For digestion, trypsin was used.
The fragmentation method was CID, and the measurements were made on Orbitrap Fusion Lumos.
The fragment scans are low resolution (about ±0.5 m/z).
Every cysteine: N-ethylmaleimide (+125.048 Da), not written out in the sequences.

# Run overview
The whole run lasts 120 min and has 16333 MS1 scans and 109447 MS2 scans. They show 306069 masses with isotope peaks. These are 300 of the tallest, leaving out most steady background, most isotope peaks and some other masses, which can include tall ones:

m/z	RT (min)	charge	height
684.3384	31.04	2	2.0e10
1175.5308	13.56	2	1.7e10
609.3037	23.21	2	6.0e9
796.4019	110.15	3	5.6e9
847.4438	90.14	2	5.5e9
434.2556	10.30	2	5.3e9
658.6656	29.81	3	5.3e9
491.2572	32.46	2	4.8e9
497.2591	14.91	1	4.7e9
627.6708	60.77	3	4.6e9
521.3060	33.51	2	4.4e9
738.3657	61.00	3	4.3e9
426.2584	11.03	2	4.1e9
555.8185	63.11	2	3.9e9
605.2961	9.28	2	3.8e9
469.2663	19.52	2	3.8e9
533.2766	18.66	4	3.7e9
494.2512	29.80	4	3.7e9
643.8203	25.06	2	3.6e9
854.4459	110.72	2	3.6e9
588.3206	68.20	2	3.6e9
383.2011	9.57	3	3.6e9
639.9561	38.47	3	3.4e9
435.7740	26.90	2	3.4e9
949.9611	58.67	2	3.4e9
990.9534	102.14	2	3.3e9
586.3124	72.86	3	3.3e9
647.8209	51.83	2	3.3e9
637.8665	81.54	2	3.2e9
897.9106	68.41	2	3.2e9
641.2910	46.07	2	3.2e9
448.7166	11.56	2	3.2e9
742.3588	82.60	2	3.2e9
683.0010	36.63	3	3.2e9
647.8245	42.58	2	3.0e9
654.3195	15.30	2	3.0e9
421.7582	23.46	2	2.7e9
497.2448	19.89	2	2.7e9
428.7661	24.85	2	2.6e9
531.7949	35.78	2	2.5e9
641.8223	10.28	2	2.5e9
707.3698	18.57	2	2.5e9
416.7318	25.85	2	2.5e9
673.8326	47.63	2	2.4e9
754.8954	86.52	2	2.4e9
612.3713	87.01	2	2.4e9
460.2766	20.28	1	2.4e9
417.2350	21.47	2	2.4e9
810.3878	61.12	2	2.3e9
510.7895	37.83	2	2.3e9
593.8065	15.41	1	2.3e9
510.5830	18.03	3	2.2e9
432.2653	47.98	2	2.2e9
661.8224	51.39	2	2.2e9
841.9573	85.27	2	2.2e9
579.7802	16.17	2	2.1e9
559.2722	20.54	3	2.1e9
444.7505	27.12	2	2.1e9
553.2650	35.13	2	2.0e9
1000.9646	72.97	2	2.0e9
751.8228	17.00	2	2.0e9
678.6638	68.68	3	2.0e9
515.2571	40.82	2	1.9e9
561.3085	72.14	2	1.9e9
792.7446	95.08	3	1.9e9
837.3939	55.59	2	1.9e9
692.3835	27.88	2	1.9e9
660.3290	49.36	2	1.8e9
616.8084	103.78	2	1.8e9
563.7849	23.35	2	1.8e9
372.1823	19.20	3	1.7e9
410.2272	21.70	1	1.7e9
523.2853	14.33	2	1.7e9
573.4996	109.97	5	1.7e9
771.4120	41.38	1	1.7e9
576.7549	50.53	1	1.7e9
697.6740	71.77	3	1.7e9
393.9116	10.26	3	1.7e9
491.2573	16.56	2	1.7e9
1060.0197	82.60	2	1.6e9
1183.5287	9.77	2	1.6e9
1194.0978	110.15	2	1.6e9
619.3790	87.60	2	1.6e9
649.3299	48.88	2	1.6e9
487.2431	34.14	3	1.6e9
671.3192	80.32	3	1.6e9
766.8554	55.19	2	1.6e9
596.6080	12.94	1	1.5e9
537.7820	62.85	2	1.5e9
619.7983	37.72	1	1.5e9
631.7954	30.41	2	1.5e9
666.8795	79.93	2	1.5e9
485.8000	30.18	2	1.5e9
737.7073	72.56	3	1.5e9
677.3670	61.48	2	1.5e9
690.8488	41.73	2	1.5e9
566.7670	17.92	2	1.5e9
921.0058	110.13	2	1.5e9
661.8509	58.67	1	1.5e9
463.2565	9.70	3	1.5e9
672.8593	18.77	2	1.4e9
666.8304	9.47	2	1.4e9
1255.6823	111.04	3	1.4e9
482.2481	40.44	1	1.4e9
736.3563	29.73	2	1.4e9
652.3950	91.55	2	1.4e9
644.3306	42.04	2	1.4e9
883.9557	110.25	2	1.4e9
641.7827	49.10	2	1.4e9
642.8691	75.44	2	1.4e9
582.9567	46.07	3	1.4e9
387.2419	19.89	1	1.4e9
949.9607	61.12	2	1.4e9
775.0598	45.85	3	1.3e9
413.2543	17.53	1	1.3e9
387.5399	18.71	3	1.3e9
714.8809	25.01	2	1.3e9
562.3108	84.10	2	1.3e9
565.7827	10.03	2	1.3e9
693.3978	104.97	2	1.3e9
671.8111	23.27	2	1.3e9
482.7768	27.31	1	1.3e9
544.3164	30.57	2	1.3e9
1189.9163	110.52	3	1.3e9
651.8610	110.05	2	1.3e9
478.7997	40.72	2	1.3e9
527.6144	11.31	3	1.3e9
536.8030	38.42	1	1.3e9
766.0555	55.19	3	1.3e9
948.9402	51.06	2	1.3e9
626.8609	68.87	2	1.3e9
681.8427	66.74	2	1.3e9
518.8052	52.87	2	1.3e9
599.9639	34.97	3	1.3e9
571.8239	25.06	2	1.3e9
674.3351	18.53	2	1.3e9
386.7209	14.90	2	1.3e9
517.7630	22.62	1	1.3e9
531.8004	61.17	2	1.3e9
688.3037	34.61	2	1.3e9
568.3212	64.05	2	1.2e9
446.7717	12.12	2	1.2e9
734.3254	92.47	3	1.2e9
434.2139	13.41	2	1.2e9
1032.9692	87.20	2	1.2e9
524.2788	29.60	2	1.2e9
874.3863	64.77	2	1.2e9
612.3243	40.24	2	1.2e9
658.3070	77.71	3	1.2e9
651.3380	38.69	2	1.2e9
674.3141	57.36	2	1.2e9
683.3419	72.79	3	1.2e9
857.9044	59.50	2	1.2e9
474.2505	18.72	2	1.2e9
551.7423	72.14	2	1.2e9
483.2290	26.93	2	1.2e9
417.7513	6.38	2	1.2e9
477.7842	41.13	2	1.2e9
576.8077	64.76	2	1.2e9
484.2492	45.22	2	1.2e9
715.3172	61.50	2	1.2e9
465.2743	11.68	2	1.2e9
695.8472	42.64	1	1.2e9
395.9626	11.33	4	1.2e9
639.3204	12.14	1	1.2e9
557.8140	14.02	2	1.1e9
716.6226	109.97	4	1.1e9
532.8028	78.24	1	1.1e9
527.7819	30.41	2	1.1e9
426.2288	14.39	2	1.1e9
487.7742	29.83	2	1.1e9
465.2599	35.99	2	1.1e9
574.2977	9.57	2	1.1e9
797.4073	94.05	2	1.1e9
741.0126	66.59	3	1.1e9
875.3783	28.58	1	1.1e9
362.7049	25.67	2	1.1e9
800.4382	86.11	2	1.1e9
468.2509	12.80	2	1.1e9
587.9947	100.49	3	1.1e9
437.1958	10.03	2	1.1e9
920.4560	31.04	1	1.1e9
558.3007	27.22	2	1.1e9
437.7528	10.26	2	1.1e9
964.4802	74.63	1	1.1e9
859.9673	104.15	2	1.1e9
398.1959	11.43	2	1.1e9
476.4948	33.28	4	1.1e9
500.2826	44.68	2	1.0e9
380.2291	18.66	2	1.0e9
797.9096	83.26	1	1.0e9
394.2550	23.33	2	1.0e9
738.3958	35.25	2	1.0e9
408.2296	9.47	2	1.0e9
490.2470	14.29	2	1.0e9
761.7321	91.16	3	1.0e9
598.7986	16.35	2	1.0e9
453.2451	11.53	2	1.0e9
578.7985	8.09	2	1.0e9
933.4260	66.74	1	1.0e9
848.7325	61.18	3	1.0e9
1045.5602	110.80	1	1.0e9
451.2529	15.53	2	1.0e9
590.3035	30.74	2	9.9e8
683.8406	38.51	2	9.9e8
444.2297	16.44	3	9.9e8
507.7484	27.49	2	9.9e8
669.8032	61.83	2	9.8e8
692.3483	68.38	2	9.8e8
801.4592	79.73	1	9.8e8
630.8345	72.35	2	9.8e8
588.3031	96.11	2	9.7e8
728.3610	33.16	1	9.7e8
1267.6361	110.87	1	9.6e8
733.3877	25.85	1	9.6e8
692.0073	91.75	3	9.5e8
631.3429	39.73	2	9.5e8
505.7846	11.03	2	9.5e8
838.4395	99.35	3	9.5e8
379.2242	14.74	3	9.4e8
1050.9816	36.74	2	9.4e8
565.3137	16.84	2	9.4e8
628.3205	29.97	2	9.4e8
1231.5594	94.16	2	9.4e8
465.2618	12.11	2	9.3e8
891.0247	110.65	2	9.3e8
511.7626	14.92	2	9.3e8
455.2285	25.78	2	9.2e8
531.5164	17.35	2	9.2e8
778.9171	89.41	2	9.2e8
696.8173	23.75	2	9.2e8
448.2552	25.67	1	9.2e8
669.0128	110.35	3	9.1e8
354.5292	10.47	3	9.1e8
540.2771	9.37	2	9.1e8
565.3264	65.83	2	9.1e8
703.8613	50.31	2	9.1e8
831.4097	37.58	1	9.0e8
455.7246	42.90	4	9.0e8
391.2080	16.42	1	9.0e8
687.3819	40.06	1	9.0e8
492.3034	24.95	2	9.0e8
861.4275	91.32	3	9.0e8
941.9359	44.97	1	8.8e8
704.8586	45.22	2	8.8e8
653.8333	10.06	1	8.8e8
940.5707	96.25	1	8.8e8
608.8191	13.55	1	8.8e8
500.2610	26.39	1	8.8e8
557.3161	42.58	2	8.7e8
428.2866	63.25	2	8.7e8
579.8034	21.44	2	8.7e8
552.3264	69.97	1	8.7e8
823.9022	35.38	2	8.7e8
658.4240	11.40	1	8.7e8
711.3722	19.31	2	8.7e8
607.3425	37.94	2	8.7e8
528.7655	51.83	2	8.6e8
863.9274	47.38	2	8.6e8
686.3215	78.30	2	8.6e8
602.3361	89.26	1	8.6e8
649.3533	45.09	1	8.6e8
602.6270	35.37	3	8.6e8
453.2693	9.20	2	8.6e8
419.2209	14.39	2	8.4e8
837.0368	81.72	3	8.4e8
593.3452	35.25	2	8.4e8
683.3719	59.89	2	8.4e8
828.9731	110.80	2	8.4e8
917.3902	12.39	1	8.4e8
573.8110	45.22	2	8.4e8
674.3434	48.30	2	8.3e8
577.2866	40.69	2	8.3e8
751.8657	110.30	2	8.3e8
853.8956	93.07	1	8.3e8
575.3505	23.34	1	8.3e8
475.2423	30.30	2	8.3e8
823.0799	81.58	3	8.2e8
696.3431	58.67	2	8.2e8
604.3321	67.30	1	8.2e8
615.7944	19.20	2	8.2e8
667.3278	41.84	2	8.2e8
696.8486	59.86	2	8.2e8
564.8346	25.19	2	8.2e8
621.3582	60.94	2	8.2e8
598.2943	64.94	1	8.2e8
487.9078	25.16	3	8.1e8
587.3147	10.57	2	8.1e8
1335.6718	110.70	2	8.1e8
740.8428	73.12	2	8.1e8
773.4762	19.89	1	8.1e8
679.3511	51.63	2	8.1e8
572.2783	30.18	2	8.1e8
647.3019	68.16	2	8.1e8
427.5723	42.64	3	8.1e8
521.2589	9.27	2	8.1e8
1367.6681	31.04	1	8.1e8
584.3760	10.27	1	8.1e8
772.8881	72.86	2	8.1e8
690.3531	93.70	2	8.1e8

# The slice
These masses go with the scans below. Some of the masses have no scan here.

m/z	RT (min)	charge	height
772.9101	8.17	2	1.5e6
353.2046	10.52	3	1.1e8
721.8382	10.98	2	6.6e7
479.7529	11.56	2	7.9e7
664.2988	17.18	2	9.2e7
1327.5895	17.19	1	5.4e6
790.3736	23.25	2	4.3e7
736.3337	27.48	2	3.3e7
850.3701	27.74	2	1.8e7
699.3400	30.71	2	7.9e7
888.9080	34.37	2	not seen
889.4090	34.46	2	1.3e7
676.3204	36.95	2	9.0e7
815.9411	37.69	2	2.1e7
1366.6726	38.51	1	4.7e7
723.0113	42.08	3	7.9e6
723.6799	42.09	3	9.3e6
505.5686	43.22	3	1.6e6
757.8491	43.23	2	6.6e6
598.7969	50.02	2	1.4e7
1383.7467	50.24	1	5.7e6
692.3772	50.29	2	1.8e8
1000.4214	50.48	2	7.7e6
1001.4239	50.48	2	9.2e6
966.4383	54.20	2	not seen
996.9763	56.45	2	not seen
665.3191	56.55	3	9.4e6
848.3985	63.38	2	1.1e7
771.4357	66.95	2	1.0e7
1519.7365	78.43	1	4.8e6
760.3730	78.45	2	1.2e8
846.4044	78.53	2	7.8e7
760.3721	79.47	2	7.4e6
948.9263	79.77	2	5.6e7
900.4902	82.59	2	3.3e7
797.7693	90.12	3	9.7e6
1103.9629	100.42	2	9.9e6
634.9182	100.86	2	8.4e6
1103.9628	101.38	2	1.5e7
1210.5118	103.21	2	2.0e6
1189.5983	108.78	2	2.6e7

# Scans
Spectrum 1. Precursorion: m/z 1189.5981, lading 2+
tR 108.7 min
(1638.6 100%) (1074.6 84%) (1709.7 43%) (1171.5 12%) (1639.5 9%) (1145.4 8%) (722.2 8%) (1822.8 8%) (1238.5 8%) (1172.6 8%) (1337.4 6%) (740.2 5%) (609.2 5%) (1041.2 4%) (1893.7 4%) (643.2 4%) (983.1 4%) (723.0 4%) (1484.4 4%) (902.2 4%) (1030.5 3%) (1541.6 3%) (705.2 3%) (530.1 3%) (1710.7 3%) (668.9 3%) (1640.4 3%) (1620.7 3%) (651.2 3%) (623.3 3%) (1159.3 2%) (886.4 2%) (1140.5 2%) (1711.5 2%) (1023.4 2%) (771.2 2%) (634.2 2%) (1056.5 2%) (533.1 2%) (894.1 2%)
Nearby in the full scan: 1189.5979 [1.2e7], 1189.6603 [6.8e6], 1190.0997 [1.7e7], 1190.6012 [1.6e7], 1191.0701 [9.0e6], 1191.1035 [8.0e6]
Top hit: GITVNAIAPGFVNTEMTEGLSEK
Estimated confidence: 99%
Alternatives: n/a
Ion assignments:
y5 533.1
b7-18 651.2
b8-18 722.2
b8 740.2
y14^2+ 771.2
b11 1041.2
b12 1140.5
y11 1238.5
y14 1541.6
y15-18 1620.7
y15 1638.6
y15 isotope 1639.5
y16 1709.7
y16 isotope 1710.7
y17 1822.8
y18 1893.7

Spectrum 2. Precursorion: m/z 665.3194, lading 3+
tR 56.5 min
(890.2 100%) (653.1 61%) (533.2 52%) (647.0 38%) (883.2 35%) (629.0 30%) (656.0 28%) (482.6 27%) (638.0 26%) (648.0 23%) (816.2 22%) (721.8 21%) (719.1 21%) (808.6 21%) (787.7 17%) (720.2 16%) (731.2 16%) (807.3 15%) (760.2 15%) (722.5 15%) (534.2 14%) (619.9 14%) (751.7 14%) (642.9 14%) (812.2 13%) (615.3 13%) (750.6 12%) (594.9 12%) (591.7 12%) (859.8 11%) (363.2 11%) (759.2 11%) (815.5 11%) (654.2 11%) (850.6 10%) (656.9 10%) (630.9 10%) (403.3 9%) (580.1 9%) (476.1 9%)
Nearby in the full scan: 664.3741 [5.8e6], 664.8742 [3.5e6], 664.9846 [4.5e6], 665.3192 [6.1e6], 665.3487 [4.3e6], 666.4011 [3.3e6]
Top hit: NNELHSVYETSWGLSTR via the M+1 peak
Estimated confidence: 65%
Alternatives: n/a
Ion assignments:
y3 363.2
y4 476.1
y5 533.2
y5 isotope 534.2
b11-18^2+ 629.0
b11^2+ 638.0
b12^2+ 731.2
b14^2+ 816.2
y15^2+ 883.2

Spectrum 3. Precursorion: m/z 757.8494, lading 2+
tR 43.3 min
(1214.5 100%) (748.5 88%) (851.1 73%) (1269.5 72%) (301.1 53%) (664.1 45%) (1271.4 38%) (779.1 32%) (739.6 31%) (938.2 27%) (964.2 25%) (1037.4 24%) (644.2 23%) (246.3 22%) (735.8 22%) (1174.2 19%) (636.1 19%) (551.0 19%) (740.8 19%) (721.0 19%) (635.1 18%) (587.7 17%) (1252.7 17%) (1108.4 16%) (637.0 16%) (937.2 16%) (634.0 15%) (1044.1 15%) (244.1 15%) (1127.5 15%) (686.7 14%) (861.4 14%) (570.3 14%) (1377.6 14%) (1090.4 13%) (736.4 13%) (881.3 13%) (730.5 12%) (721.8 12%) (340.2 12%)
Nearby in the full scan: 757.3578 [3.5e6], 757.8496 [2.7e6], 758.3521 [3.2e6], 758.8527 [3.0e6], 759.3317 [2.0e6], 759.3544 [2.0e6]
Top hit: HYSYIN[Deamidated]EFVDAR
Estimated confidence: 99%
Alternatives: n/a
Ion assignments:
b2 301.1
b4 551.0
b10^2+ 635.1
a5 636.1
b5 664.1
y6 736.4
precursor-18^2+ 748.5
b6 779.1
y7 851.1
y8 964.2
b8-18 1037.4
y9 1127.5
y10 1214.5
b10 1269.5
y11 1377.6

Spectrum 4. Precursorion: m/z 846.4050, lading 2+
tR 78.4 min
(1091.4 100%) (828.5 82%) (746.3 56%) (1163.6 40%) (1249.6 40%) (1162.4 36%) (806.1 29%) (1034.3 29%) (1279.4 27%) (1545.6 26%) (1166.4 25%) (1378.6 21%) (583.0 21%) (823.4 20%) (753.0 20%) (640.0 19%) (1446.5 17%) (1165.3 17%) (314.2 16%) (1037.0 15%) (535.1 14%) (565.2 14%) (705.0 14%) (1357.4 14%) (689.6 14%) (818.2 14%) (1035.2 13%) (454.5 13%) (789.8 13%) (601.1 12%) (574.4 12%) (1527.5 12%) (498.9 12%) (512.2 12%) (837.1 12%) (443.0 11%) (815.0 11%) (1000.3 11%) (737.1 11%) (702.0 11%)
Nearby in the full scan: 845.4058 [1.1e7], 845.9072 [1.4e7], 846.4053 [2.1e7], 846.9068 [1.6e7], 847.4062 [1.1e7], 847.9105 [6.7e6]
Top hit: SILESAGCTMDNVVK
Estimated confidence: 99%
Alternatives: n/a
Ion assignments:
b3 314.2
b4 443.0
b5-18 512.2
y5 574.4
b6 601.1
y12^2+ 689.6
y13^2+ 746.3
y7 806.1
precursor-18^2+ 837.1
y8 1034.3
y8 isotope 1035.2
y9 1091.4
y10 1162.4
y11 1249.6
y12 1378.6
b13 1446.5
b14-18 1527.5
b14 1545.6

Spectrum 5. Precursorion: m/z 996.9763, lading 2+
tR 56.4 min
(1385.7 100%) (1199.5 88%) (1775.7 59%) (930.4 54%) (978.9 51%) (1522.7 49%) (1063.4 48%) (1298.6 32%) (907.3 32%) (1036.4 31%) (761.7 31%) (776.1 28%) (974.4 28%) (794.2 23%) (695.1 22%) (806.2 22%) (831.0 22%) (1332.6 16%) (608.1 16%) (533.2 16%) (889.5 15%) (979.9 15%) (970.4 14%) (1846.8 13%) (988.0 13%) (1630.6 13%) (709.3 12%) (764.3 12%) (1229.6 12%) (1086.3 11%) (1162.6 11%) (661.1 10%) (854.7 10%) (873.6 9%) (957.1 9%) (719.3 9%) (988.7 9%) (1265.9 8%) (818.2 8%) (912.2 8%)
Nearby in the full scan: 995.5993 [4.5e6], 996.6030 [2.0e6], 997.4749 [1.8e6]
Top hit: NNELHSVYETSWGLSTR
Estimated confidence: 99%
Alternatives: n/a
Ion assignments:
y5 533.2
b5 608.1
b6 695.1
y6 719.3
y13^2+ 761.7
b7-18 776.1
b7 794.2
y7 806.2
y14^2+ 818.2
y8 907.3
b8 957.1
precursor-18^2+ 988.0
precursor-17^2+ 988.7
y9 1036.4
b9 1086.3
y10 1199.5
y11 1298.6
y12 1385.7
y13 1522.7
b14 1630.6

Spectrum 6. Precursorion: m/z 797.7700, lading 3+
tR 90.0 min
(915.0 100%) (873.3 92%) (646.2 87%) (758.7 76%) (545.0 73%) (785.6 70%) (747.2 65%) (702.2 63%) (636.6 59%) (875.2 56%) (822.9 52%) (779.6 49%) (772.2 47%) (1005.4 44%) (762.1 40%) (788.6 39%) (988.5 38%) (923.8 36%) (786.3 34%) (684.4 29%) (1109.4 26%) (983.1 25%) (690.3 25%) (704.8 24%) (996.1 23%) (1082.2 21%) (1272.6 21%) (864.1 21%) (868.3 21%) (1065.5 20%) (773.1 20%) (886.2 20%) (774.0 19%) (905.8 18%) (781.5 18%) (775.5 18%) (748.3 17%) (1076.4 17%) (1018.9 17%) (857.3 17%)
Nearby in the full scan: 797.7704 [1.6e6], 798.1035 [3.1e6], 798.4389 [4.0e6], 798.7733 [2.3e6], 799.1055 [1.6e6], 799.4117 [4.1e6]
Top hit: AVIAAAEELHAPVMLQTTPSTIK
Estimated confidence: 99%
Alternatives: n/a
Ion assignments:
y5 545.0
b13^2+ 636.6
y6 646.2
b14^2+ 702.2
y7 747.2
y7 isotope 748.3
b15^2+ 758.7
y14^2+ 762.1
b16^2+ 822.9
y8-18 857.3
b9 868.3
b17^2+ 873.3
y8 875.2
b18^2+ 923.8
y9 988.5
b10 1005.4
y19^2+ 1018.9
b11 1076.4
b13 1272.6

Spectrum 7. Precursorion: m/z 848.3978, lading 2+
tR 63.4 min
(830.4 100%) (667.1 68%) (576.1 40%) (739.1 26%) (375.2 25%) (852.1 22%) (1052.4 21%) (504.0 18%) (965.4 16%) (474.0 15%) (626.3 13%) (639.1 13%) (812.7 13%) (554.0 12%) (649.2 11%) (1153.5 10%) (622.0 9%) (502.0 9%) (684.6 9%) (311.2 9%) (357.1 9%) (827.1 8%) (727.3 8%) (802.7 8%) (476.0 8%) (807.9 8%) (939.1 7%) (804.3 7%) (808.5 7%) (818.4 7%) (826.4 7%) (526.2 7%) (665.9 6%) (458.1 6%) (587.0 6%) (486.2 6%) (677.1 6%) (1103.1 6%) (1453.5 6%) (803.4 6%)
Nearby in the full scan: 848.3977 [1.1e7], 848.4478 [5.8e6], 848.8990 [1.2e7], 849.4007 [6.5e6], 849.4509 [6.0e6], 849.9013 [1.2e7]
Top hit: EIADNTSILYGGSCK
Estimated confidence: 99%
Alternatives: n/a
Ion assignments:
y2-18 357.1
y2 375.2
y4-17 502.0
b5-17 526.2
y5 576.1
b6-18 626.3
y13^2+ 727.3
y6 739.1
b8-18 826.4
b8-17 827.1
y7 852.1
y8 965.4
y9 1052.4
y10 1153.5
y13 1453.5

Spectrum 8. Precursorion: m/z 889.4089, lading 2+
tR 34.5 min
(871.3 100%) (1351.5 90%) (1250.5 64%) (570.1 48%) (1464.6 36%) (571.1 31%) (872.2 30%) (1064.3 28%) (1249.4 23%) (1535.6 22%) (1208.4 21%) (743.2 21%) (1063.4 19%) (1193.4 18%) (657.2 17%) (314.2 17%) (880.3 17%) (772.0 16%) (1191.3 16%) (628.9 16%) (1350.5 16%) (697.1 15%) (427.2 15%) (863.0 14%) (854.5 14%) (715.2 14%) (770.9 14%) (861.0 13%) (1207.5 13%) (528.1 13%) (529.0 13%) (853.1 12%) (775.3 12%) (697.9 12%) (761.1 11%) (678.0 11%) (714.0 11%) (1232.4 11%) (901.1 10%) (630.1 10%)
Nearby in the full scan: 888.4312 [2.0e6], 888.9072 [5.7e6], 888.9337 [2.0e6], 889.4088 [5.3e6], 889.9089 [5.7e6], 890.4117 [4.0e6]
Top hit: NQALTGEYEN[Deamidated]SPYYK
Estimated confidence: 70%
Alternatives: NQALTGEYENSPYYK via the M+1 peak - 20%
Either deamidation, or the instrument picked a heavier isotope.
Ion assignments, taking the likeliest candidate:
b3 314.2
b4 427.2
b5 528.1
y4 570.1
y5 657.2
precursor-18^2+ 880.3
y8 1064.3
b11-17 1191.3
y9 1193.4
b11 1208.4
y10-18 1232.4
y10 1250.5
y11 1351.5
y12 1464.6
y13 1535.6

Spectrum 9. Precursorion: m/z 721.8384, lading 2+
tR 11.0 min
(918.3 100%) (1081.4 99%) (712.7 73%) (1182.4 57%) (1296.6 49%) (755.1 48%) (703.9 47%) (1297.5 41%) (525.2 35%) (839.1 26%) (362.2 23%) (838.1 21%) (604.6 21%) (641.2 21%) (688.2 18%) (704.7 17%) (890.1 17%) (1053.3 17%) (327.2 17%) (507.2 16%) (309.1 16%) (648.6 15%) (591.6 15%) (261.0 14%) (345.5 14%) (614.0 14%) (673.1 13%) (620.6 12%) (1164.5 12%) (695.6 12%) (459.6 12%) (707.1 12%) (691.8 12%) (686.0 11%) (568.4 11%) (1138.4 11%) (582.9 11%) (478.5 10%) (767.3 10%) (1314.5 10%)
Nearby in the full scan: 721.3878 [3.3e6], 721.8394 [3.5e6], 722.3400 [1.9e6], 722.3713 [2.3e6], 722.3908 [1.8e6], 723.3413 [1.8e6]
Top hit: RASYYNYYTNK
Estimated confidence: 99%
Alternatives: n/a
Ion assignments:
y2 261.0
y3 362.2
b7^2+ 459.6
y4-18 507.2
y4 525.2
b5 641.2
y5 688.2
precursor-18^2+ 712.7
b6 755.1
b7 918.3
b8 1081.4
b9-18 1164.5
b9 1182.4
b10 1296.6
b10 isotope 1297.5

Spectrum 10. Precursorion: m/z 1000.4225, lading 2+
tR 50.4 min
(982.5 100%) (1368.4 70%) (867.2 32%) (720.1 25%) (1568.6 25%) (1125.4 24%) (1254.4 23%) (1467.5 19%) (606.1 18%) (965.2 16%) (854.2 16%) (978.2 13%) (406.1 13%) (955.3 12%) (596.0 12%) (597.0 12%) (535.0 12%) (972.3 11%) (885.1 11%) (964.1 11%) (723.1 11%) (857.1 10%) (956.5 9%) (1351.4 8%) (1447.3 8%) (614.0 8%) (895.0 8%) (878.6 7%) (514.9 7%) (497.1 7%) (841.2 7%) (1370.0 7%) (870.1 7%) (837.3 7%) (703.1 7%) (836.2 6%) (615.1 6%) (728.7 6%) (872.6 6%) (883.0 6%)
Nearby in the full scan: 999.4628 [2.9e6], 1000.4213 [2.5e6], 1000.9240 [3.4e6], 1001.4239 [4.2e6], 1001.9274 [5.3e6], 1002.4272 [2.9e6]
Top hit: ENGMTVNEEEFNAEMQK
Estimated confidence: 99%
Alternatives: n/a
Ion assignments:
y3 406.1
b5-18 514.9
y4 535.0
y5 606.1
b6-18 614.0
y6-17 703.1
y6 720.1
y14-18^2+ 841.2
y7 867.2
y15^2+ 878.6
y9 1125.4
y10 1254.4
y11-17 1351.4
y11 1368.4
y12 1467.5
y13 1568.6

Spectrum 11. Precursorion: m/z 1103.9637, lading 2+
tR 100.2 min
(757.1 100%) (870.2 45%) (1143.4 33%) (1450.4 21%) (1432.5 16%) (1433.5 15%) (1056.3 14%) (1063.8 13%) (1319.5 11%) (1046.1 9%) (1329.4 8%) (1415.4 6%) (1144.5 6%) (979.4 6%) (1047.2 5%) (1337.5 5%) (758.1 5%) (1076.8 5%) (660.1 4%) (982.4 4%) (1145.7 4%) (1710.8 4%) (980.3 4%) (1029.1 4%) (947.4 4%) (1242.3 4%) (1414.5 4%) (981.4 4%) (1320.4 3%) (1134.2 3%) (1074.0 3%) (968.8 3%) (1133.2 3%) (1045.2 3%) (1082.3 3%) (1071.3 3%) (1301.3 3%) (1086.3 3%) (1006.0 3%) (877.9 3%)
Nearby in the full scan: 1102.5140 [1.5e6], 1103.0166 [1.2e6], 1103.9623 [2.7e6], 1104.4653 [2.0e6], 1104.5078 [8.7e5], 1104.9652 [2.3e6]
Top hit: NSCGCYSVSSVLPGCAER
Estimated confidence: 90%
Alternatives: n/a
Ion assignments:
y5 660.1
y6 757.1
y6 isotope 758.1
y7 870.2
b8-18 1046.1
y9 1056.3
b9-18 1133.2
b9-17 1134.2
y10 1143.4
y10 isotope 1144.5
y11 1242.3
b11-18 1319.5
y12 1329.4
b12-18 1432.5
b12-18 isotope 1433.5
b12 1450.4

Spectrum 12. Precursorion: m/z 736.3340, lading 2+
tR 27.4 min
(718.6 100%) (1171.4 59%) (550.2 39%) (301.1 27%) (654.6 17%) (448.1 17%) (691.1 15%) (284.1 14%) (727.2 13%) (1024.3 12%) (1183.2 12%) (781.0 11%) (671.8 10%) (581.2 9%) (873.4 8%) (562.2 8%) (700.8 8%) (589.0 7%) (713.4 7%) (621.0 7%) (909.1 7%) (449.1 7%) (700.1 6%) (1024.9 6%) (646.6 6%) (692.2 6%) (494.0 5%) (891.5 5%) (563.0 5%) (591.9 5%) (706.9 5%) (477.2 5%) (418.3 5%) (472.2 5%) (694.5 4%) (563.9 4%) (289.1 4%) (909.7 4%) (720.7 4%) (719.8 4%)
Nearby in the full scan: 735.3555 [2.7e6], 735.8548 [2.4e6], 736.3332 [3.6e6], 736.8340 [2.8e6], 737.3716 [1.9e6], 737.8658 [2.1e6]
Top hit: YHFDQSIYENR
Estimated confidence: 99%
Alternatives: n/a
Ion assignments:
y2 289.1
b2 301.1
y3 418.3
b3 448.1
b3 isotope 449.1
y4 581.2
y10^2+ 654.6
b5 691.1
b5 isotope 692.2
precursor-18^2+ 727.2
y6 781.0
b7-18 873.4
y8 1024.3
y9 1171.4
b9 1183.2

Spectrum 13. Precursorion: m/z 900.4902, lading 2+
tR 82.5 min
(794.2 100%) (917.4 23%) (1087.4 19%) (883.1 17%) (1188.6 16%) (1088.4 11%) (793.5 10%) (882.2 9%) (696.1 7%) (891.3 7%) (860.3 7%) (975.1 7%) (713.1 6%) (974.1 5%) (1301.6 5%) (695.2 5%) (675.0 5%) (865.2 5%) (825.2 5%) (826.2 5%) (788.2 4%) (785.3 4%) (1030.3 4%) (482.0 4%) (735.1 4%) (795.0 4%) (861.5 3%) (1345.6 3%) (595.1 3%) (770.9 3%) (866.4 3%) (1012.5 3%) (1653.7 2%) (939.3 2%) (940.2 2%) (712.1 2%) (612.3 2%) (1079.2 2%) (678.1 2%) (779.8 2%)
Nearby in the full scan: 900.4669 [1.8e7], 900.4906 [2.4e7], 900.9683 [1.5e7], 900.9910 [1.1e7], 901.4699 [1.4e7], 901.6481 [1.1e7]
Top hit: QIQELTGIEINETALK
Estimated confidence: 99%
Alternatives: n/a
Ion assignments:
b4-17 482.0
b5-17 595.1
b5 612.3
y6 675.0
b6-18 695.2
b6-17 696.1
b6 713.1
y7 788.2
b8-18 865.2
b8-18 isotope 866.4
b8 883.1
precursor-18^2+ 891.3
y8 917.4
y9 1030.3
y10 1087.4
y10 isotope 1088.4
y11 1188.6
y12 1301.6

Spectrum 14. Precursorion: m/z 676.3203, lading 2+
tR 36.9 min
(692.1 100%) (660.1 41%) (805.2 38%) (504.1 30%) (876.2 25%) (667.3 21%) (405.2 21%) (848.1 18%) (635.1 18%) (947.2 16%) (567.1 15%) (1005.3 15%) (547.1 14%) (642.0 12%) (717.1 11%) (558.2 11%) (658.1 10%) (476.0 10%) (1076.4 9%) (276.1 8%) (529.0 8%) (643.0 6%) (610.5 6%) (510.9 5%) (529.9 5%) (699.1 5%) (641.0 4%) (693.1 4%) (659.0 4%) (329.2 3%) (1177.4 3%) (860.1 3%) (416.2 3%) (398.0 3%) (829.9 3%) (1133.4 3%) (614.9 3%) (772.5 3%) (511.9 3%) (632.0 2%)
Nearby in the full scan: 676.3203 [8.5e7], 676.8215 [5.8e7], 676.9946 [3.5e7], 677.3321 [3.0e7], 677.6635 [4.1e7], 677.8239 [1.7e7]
Top hit: MSQEALGMVETR
Estimated confidence: 99%
Alternatives: n/a
Ion assignments:
y2 276.1
y3 405.2
b4 476.0
y4 504.1
b5-18 529.0
b5 547.1
y10-18^2+ 558.2
y10^2+ 567.1
y11^2+ 610.5
y5 635.1
b6-18 642.0
b6 660.1
precursor-18^2+ 667.3
y6 692.1
y6 isotope 693.1
b7-18 699.1
b7 717.1
y7 805.2
b8 848.1
y8 876.2
b9 947.2
y9 1005.3
b10 1076.4
y10 1133.4
b11 1177.4

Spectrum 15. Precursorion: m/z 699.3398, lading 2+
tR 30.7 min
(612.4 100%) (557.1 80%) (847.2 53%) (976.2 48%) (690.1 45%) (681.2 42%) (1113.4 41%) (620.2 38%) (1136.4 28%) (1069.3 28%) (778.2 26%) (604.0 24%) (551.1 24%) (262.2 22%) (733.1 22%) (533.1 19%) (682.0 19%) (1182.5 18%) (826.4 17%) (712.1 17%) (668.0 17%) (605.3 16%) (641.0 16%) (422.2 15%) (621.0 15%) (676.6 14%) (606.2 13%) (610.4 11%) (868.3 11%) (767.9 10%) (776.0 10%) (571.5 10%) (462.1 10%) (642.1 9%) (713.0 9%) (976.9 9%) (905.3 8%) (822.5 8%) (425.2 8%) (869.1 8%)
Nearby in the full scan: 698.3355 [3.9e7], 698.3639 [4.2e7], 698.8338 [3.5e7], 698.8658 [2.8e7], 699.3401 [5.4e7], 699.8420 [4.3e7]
Top hit: GVQHENLSAAESR
Estimated confidence: 99%
Alternatives: n/a
Ion assignments:
y4 462.1
y5 or b5-18 533.1
b5 551.1
y10^2+ 557.1
b12^2+ or y11-18^2+ 612.4
y6 620.2
y6 isotope 621.0
precursor-18^2+ 690.1
b7 778.2
y8 847.2
y9 976.2
y10 1113.4
b11 1136.4

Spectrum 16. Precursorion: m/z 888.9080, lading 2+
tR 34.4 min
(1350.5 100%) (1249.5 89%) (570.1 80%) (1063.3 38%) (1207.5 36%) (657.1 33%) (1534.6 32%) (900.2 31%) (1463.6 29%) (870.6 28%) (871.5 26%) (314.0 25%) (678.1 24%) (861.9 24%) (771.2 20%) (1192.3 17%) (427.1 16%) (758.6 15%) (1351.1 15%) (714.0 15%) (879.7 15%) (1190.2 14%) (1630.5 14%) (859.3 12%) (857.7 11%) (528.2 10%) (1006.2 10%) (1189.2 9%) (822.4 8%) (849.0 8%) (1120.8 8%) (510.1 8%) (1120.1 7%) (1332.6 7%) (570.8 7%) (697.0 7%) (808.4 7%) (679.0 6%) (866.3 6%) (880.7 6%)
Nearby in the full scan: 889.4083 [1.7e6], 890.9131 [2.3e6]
Top hit: NQALTGEYENSPYYK
Estimated confidence: 99%
Alternatives: n/a
Ion assignments:
b3 314.0
b4 427.1
b5-18 510.1
b5 528.2
y4 570.1
y5 657.1
b7-17 697.0
b7 714.0
y6 771.2
b8-18 859.3
precursor-18^2+ 879.7
y7 900.2
b9 1006.2
y8 1063.3
b10 1120.1
b11-18 1189.2
b11-17 1190.2
y9 1192.3
b11 1207.5
y10 1249.5
y11-18 1332.6
y11 1350.5
y12 1463.6
y13 1534.6
b14 1630.5

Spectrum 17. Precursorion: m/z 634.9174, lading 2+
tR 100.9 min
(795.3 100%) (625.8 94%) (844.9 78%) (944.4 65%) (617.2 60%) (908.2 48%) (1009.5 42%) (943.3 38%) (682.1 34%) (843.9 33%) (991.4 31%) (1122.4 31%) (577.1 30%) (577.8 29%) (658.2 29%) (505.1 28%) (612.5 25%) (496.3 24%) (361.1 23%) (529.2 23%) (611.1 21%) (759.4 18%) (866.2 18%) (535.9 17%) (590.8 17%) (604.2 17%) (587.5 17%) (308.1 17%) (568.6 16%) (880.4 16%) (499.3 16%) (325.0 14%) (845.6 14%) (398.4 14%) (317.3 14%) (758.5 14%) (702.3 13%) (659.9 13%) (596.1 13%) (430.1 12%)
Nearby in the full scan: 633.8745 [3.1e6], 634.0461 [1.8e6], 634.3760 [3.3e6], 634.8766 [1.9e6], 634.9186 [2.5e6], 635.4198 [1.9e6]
Top hit: RDLIIALITLK
Estimated confidence: 99%
Alternatives: n/a
Ion assignments:
y3 361.1
y9^2+ 499.3
b9^2+ 505.1
b5 611.1
precursor-18^2+ 625.8
y6 658.2
b6 682.1
b7 795.3
b8 908.2
b9-18 991.4
b9 1009.5
b10 1122.4

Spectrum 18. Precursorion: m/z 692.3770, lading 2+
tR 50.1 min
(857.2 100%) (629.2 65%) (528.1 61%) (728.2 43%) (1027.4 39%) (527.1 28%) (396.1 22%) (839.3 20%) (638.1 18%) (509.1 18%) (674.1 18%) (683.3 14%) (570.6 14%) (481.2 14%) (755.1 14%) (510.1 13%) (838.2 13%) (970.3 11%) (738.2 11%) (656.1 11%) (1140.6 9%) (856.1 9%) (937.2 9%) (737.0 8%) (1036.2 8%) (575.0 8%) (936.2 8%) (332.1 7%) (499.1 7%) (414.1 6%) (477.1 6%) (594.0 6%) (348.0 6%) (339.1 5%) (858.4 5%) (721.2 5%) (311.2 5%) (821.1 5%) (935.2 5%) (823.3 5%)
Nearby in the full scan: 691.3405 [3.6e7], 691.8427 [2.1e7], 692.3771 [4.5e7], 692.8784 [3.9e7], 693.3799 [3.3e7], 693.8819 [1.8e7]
Top hit: ENIGIEVTPVNAK
Estimated confidence: 99%
Alternatives: n/a
Ion assignments:
y3 332.1
b3-18 339.1
a5 499.1
b5-18 509.1
b5 527.1
y5 528.1
y11^2+ 570.6
y6 629.2
b6-18 638.1
b6 656.1
precursor-18^2+ 683.3
y7 728.2
b7-17 738.2
b7 755.1
b8-18 838.2
y8-18 or b8-17 839.3
b8 856.1
y8 857.2
y8 isotope 858.4
b9-18 935.2
b9-17 936.2
y9 970.3
y10 1027.4
y11 1140.6

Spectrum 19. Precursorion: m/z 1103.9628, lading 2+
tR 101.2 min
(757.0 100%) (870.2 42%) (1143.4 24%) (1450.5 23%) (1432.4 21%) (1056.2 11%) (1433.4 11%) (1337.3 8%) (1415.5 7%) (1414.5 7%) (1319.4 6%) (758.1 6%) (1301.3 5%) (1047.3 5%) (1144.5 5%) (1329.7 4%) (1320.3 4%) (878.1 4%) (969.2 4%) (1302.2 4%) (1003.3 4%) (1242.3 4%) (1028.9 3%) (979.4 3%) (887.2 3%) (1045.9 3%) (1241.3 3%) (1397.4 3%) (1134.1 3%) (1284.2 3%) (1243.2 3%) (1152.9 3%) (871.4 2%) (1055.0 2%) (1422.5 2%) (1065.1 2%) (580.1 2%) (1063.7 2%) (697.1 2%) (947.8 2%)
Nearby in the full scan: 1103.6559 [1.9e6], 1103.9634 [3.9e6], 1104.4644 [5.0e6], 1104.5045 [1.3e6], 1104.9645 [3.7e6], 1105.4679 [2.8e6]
The same precursor as scan 11. Shared peaks include that scan's b12, y6, y7, y9, y10 and y11.
Top hit: NSCGCYSVSSVLPGCAER
Estimated confidence: 99%
Alternatives: n/a
Ion assignments:
b5-18 697.1
y6 757.0
y6 isotope 758.1
y7 870.2
b6 878.1
y8 969.2
y16^2+ 1003.3
b8-17 1047.3
y9 1056.2
y10 1143.4
y10 isotope 1144.5
y11 1242.3
y11 isotope 1243.2
b11-18 1319.4
b11 1337.3
b12-18 1432.4
b12 1450.5

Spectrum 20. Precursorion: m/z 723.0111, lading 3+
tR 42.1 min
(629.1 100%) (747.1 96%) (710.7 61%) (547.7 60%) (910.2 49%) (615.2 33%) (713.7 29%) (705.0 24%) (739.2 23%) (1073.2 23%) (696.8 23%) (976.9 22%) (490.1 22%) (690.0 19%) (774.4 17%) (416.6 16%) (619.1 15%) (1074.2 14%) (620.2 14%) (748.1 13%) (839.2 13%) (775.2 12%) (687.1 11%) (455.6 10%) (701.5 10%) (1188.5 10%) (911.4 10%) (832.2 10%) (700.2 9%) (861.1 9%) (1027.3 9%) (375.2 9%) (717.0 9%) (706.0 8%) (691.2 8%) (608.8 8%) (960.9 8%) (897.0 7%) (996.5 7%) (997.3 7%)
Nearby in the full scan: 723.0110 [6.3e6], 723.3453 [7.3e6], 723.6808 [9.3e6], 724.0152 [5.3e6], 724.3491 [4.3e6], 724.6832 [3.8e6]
Top hit: ITGRPHGLFDYYGAEDAER
Estimated confidence: 99%
Alternatives: n/a
Ion assignments:
y3 375.2
b8^2+ 416.6
y8^2+ 455.6
y4 or b9^2+ 490.1
b10^2+ 547.7
y5 619.1
b11^2+ 629.1
y6 690.0
b12^2+ 710.7
precursor-18^3+ 717.0
b13^2+ 739.2
y7 747.1
y7 isotope 748.1
b8 832.2
b15^2+ 839.2
b16^2+ 897.0
y8 910.2
y17^2+ 976.9
b18^2+ 996.5
y18^2+ 1027.3
y9 1073.2
y9 isotope 1074.2
y10 1188.5

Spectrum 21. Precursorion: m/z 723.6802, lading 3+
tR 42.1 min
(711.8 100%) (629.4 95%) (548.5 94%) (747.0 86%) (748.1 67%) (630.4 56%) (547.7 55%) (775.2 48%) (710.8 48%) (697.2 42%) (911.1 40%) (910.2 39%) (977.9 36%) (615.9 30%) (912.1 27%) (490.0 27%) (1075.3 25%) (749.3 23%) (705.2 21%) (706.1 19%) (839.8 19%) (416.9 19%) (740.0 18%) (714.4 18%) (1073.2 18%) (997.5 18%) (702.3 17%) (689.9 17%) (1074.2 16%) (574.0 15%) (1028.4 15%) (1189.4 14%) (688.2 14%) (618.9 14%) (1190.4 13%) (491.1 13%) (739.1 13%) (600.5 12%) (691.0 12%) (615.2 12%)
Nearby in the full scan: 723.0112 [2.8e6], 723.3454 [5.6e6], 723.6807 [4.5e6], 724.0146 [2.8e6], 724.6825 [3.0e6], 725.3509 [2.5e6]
Top hit: ITGRPHGLFDYYGAEDAER via the M+2 peak
Estimated confidence: 90%
Alternatives: n/a
Ion assignments:
b8^2+ 416.9
y4 490.0
b10^2+ 547.7
y5 618.9
b11^2+ 629.4
y6 689.9
b12^2+ 710.8
b13^2+ 739.1
y7 747.0
b14^2+ 775.2
b15^2+ 839.8
y8 910.2
y9 1073.2

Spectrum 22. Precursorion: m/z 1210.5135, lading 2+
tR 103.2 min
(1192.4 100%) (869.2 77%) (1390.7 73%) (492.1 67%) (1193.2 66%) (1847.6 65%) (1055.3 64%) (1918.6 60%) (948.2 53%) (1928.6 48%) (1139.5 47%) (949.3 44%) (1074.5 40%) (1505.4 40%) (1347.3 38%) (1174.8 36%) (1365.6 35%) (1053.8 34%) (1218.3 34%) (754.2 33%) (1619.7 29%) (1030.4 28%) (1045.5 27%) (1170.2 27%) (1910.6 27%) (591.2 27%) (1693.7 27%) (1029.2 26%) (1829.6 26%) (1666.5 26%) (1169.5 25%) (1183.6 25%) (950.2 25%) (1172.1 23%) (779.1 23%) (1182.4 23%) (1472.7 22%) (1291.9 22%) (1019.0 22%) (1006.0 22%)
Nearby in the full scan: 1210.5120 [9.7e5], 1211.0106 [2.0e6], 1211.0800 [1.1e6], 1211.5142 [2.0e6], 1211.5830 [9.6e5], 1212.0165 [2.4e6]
Top hit: SIAVMACNDGDYWDYVSGGSGK
Estimated confidence: 99%
Alternatives: n/a
Ion assignments:
y6 492.1
y7 591.2
y8 754.2
y9 869.2
b9 1030.4
y10 1055.3
y11 1218.3
b12 1365.6
y13 1390.7
y14 1505.4
y15 1619.7
b14 1666.5
b15 1829.6
y16 1847.6
b16-18 1910.6
y17 1918.6
b16 1928.6

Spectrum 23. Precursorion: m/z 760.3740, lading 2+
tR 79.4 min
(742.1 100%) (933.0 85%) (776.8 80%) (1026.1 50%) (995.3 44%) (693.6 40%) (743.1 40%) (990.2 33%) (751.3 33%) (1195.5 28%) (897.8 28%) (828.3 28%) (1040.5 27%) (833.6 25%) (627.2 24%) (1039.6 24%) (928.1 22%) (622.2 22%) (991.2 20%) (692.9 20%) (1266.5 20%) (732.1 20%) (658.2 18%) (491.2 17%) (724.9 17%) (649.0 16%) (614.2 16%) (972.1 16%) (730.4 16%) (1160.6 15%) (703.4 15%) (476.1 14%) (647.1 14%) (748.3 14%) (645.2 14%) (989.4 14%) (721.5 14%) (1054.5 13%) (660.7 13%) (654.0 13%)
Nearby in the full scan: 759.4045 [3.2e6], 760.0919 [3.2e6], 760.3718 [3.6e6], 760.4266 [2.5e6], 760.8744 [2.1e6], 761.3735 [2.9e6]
Top hit: GPVASICYQGLMR
Estimated confidence: 90%
Alternatives: n/a
Ion assignments:
y4 476.1
y12^2+ 732.1
precursor-18^2+ 751.3
y7 995.3
y9 1195.5
y10 1266.5

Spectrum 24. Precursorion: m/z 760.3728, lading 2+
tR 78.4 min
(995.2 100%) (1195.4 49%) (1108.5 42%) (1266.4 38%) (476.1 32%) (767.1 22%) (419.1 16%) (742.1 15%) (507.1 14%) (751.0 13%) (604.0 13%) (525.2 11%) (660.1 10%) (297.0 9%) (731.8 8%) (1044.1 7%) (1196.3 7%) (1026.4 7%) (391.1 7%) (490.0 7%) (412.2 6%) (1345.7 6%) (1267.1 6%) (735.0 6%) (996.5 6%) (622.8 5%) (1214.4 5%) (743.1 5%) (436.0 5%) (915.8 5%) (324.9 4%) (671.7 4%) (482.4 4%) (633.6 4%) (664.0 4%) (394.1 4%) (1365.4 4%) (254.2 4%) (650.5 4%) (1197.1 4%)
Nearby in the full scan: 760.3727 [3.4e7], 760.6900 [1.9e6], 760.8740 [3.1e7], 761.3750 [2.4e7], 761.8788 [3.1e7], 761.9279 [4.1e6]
The same precursor as scan 23. Shared peaks include that scan's y4, y7, y9, y10 and y12^2+.
Top hit: GPVASICYQGLMR
Estimated confidence: 99%
Alternatives: n/a
Ion assignments:
b3 254.2
a4 297.0
b4 324.9
b5-18 394.1
b5 412.2
y3 419.1
y4 476.1
b6-18 507.1
b6 525.2
y5 604.0
y10^2+ 633.6
y12^2+ 731.8
b7-18 735.0
precursor-18^2+ 751.0
y6 767.1
y7 995.2
b9-18 1026.4
y8 1108.5
y9 1195.4
y9 isotope 1196.3
b11 1214.4
y10 1266.4
b12 1345.7
y11 1365.4

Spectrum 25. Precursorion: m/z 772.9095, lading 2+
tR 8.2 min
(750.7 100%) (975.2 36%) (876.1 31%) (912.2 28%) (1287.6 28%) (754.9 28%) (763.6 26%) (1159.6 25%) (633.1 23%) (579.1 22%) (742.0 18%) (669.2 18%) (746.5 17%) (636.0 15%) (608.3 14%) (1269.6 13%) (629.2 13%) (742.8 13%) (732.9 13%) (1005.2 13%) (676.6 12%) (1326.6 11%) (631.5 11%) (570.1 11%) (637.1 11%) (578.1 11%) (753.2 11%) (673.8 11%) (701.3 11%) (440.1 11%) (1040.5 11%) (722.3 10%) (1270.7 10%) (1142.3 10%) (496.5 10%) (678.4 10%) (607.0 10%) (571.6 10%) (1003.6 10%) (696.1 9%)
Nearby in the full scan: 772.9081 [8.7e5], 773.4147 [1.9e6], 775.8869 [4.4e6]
Top hit: TRQAIVNEQAGTTR
Estimated confidence: 99%
Alternatives: n/a
Ion assignments:
b4-17 440.1
b5 570.1
y6 633.1
b6 669.2
y13^2+ 722.3
precursor-18^2+ 763.6
y8 876.1
b8 912.2
y9 975.2
b9 1040.5
y11-17 1142.3
y11 1159.6
b12 1269.6
b12 isotope 1270.7
y12 1287.6

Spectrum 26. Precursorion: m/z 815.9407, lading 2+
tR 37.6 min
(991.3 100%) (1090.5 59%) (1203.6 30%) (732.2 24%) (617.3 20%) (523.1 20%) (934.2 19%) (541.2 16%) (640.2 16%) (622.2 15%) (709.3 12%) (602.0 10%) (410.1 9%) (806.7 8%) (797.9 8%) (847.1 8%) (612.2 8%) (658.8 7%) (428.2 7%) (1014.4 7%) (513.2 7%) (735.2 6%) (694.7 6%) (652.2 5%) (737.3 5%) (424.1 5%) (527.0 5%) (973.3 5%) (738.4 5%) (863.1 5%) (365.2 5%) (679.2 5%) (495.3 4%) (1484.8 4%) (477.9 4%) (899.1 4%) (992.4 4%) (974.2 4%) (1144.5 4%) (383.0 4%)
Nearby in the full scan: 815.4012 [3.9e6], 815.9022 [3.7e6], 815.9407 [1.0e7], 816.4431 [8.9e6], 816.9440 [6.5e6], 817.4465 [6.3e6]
Top hit: GGVTLLVGSDDTNVRK
Estimated confidence: 99%
Alternatives: n/a
Ion assignments:
b5-18 410.1
b5 428.2
a6 513.2
b6-18 523.1
b6 541.2
y11^2+ 602.0
a7 612.2
y5 617.3
b7-18 622.2
b7 640.2
y12^2+ 658.8
b8-18 679.2
y13^2+ 709.3
y6 732.2
precursor-18^2+ 806.7
y7 847.1
y8 934.2
y9-18 973.3
y9 991.3
y9 isotope 992.4
b11 1014.4
y10 1090.5
y11 1203.6
b15 1484.8

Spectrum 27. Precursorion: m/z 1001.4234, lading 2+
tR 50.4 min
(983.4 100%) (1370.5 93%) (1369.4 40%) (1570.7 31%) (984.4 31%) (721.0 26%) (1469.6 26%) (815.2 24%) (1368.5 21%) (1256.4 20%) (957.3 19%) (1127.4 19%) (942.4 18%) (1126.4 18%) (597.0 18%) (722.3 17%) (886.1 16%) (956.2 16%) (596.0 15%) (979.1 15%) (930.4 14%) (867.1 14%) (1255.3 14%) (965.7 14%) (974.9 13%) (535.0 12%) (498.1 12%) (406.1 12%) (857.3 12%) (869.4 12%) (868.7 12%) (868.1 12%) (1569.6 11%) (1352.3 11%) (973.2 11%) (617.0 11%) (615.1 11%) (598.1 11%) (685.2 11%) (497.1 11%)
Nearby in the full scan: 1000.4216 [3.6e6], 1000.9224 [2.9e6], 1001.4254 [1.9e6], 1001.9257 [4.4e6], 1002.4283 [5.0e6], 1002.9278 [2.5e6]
Top hit: ENGMTVNEEEFN[Deamidated]AEMQK via the M+1 peak
Estimated confidence: 65%
Alternatives: n/a
Ion assignments:
y3 406.1
y4 535.0
b6-17 615.1
y11^2+ 685.2
y6 721.0
b8-18 857.3
y9 1126.4
y10 1255.3
y11-17 1352.3
y11 1369.4
y13 1569.6

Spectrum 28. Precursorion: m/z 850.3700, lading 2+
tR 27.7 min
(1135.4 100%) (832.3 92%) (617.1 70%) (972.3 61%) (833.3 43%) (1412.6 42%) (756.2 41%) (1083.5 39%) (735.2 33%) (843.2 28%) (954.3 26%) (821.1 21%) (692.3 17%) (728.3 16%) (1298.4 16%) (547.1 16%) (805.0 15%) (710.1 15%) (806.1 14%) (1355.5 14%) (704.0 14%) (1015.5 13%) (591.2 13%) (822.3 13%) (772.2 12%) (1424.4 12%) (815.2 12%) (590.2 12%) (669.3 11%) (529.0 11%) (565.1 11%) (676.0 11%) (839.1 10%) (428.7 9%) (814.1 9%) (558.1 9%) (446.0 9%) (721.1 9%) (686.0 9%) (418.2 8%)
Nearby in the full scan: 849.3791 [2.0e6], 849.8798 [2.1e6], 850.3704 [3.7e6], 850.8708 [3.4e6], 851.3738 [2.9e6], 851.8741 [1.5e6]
Top hit: TSVGGYYEPEPEDEK
Estimated confidence: 99%
Alternatives: n/a
Ion assignments:
b6-18 547.1
b6 565.1
y5 617.1
b7-18 710.1
b7 728.3
y13^2+ 756.2
b8-18 839.1
y7 843.2
b9 954.3
y8 972.3
b10 1083.5
y9 1135.4
y10 1298.4
y11 1355.5
y12 1412.6
b13 1424.4

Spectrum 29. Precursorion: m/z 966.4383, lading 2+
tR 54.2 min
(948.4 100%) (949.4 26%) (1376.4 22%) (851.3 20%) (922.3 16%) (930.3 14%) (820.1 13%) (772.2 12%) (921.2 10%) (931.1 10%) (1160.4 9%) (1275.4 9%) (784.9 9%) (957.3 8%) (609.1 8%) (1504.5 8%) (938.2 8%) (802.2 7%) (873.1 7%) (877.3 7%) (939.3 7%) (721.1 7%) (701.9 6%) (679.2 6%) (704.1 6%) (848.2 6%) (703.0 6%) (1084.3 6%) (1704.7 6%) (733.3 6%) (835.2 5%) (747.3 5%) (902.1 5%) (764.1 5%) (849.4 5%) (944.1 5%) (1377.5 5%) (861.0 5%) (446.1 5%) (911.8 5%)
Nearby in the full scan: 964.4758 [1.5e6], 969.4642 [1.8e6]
Top hit: LNSLQTDDTATYYCAK
Estimated confidence: 99%
Alternatives: n/a
Ion assignments:
y3 446.1
y4 609.1
y5 or b7 772.2
y6 873.1
precursor-18^2+ 957.3
y9 or b11 1160.4
y10 1275.4
y11 1376.4
y11 isotope 1377.5
y12 1504.5
y14 1704.7

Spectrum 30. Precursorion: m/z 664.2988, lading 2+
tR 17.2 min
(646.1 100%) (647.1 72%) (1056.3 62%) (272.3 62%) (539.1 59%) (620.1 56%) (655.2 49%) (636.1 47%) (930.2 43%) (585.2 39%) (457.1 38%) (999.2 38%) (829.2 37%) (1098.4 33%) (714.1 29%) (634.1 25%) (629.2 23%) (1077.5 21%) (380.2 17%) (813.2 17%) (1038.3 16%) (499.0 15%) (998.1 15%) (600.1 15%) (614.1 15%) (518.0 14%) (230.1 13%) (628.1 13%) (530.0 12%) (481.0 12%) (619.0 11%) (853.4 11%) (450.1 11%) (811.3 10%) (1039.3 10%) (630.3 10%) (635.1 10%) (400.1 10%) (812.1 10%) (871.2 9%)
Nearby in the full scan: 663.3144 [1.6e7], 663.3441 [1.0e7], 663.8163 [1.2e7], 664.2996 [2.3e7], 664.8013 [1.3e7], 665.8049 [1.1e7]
Top hit: YSFTDEQGQPR
Estimated confidence: 99%
Alternatives: n/a
Ion assignments:
y2 272.3
b3-18 380.2
y3 400.1
y4 457.1
b4-18 481.0
b4 499.0
y9^2+ 539.1
y5 585.2
b5 614.1
precursor-18^2+ 655.2
y6 714.1
y7-18 811.3
y7 829.2
b7 871.2
y8 930.2
b9-18 1038.3
b9 1056.3
y9 1077.5

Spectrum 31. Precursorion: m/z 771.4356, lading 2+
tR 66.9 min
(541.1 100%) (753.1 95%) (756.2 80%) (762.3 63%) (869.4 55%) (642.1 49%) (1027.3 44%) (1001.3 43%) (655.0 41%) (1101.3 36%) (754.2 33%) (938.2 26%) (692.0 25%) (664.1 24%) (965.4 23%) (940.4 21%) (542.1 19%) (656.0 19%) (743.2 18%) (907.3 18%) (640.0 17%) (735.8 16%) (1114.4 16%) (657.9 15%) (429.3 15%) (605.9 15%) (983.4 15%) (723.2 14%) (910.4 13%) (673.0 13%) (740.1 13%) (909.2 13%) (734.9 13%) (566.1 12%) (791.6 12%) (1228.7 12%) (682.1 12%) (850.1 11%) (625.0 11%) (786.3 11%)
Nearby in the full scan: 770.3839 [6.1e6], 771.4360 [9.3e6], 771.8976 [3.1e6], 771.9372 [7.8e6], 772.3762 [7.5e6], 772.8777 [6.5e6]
Top hit: ISINSSAINTPGLVR
Estimated confidence: 99%
Alternatives: n/a
Ion assignments:
y5 541.1
y5 isotope 542.1
y6 642.1
b7 673.0
y7 756.2
precursor-18^2+ 762.3
b8 786.3
y8 869.4
y9 940.4
b10-18 983.4
b10 1001.3
y10 1027.3
y11 1114.4
y12 1228.7

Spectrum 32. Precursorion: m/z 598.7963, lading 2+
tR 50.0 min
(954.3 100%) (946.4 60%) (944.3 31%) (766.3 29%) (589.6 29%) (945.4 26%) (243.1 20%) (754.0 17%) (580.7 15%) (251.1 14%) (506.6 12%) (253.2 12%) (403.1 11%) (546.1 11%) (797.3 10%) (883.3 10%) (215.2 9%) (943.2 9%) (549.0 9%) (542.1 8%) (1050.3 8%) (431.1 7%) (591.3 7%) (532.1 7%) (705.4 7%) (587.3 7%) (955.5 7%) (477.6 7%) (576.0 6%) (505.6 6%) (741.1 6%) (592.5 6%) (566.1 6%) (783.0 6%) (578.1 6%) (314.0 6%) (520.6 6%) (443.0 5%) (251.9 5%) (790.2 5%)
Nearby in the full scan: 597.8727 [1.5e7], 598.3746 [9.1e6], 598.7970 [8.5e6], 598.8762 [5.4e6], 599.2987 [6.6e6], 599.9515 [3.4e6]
Top hit: LEAEYAELMK
Estimated confidence: 99%
Alternatives: n/a
Ion assignments:
a2 215.2
b2 243.1
b3 314.0
b4 443.0
y8^2+ 477.6
y9^2+ 542.1
a5 578.1
precursor-18^2+ 589.6
y5 591.3
y6 754.0
y7 883.3
y8 954.3
b9 1050.3

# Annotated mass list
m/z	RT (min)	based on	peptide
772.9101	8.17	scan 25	TRQAIVNEQAGTTR
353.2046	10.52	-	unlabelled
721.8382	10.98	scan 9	RASYYNYYTNK
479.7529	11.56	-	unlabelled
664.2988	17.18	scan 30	YSFTDEQGQPR
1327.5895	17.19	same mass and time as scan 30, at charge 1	YSFTDEQGQPR
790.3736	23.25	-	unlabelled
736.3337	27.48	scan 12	YHFDQSIYENR
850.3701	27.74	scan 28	TSVGGYYEPEPEDEK
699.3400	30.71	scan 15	GVQHENLSAAESR
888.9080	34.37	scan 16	NQALTGEYENSPYYK
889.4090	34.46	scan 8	NQALTGEYEN[Deamidated]SPYYK (uncertain)
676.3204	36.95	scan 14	MSQEALGMVETR
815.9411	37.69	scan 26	GGVTLLVGSDDTNVRK
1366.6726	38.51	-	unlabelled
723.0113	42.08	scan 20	ITGRPHGLFDYYGAEDAER
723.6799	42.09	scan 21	ITGRPHGLFDYYGAEDAER via the M+2 peak
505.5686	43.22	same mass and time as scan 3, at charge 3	HYSYIN[Deamidated]EFVDAR
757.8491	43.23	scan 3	HYSYIN[Deamidated]EFVDAR
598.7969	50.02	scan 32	LEAEYAELMK
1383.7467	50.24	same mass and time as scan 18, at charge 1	ENIGIEVTPVNAK
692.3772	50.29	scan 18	ENIGIEVTPVNAK
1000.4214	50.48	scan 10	ENGMTVNEEEFNAEMQK
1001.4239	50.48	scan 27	ENGMTVNEEEFN[Deamidated]AEMQK via the M+1 peak (uncertain)
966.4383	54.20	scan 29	LNSLQTDDTATYYCAK
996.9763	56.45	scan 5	NNELHSVYETSWGLSTR
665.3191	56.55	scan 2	NNELHSVYETSWGLSTR via the M+1 peak (uncertain)
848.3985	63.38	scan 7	EIADNTSILYGGSCK
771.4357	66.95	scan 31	ISINSSAINTPGLVR
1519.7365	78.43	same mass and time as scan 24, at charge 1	GPVASICYQGLMR
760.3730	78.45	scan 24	GPVASICYQGLMR
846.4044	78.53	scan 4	SILESAGCTMDNVVK
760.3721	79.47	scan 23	GPVASICYQGLMR
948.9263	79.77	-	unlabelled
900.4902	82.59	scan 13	QIQELTGIEINETALK
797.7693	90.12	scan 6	AVIAAAEELHAPVMLQTTPSTIK
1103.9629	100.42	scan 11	NSCGCYSVSSVLPGCAER
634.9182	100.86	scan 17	RDLIIALITLK
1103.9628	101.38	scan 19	NSCGCYSVSSVLPGCAER
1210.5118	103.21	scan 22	SIAVMACNDGDYWDYVSGGSGK
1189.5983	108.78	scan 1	GITVNAIAPGFVNTEMTEGLSEK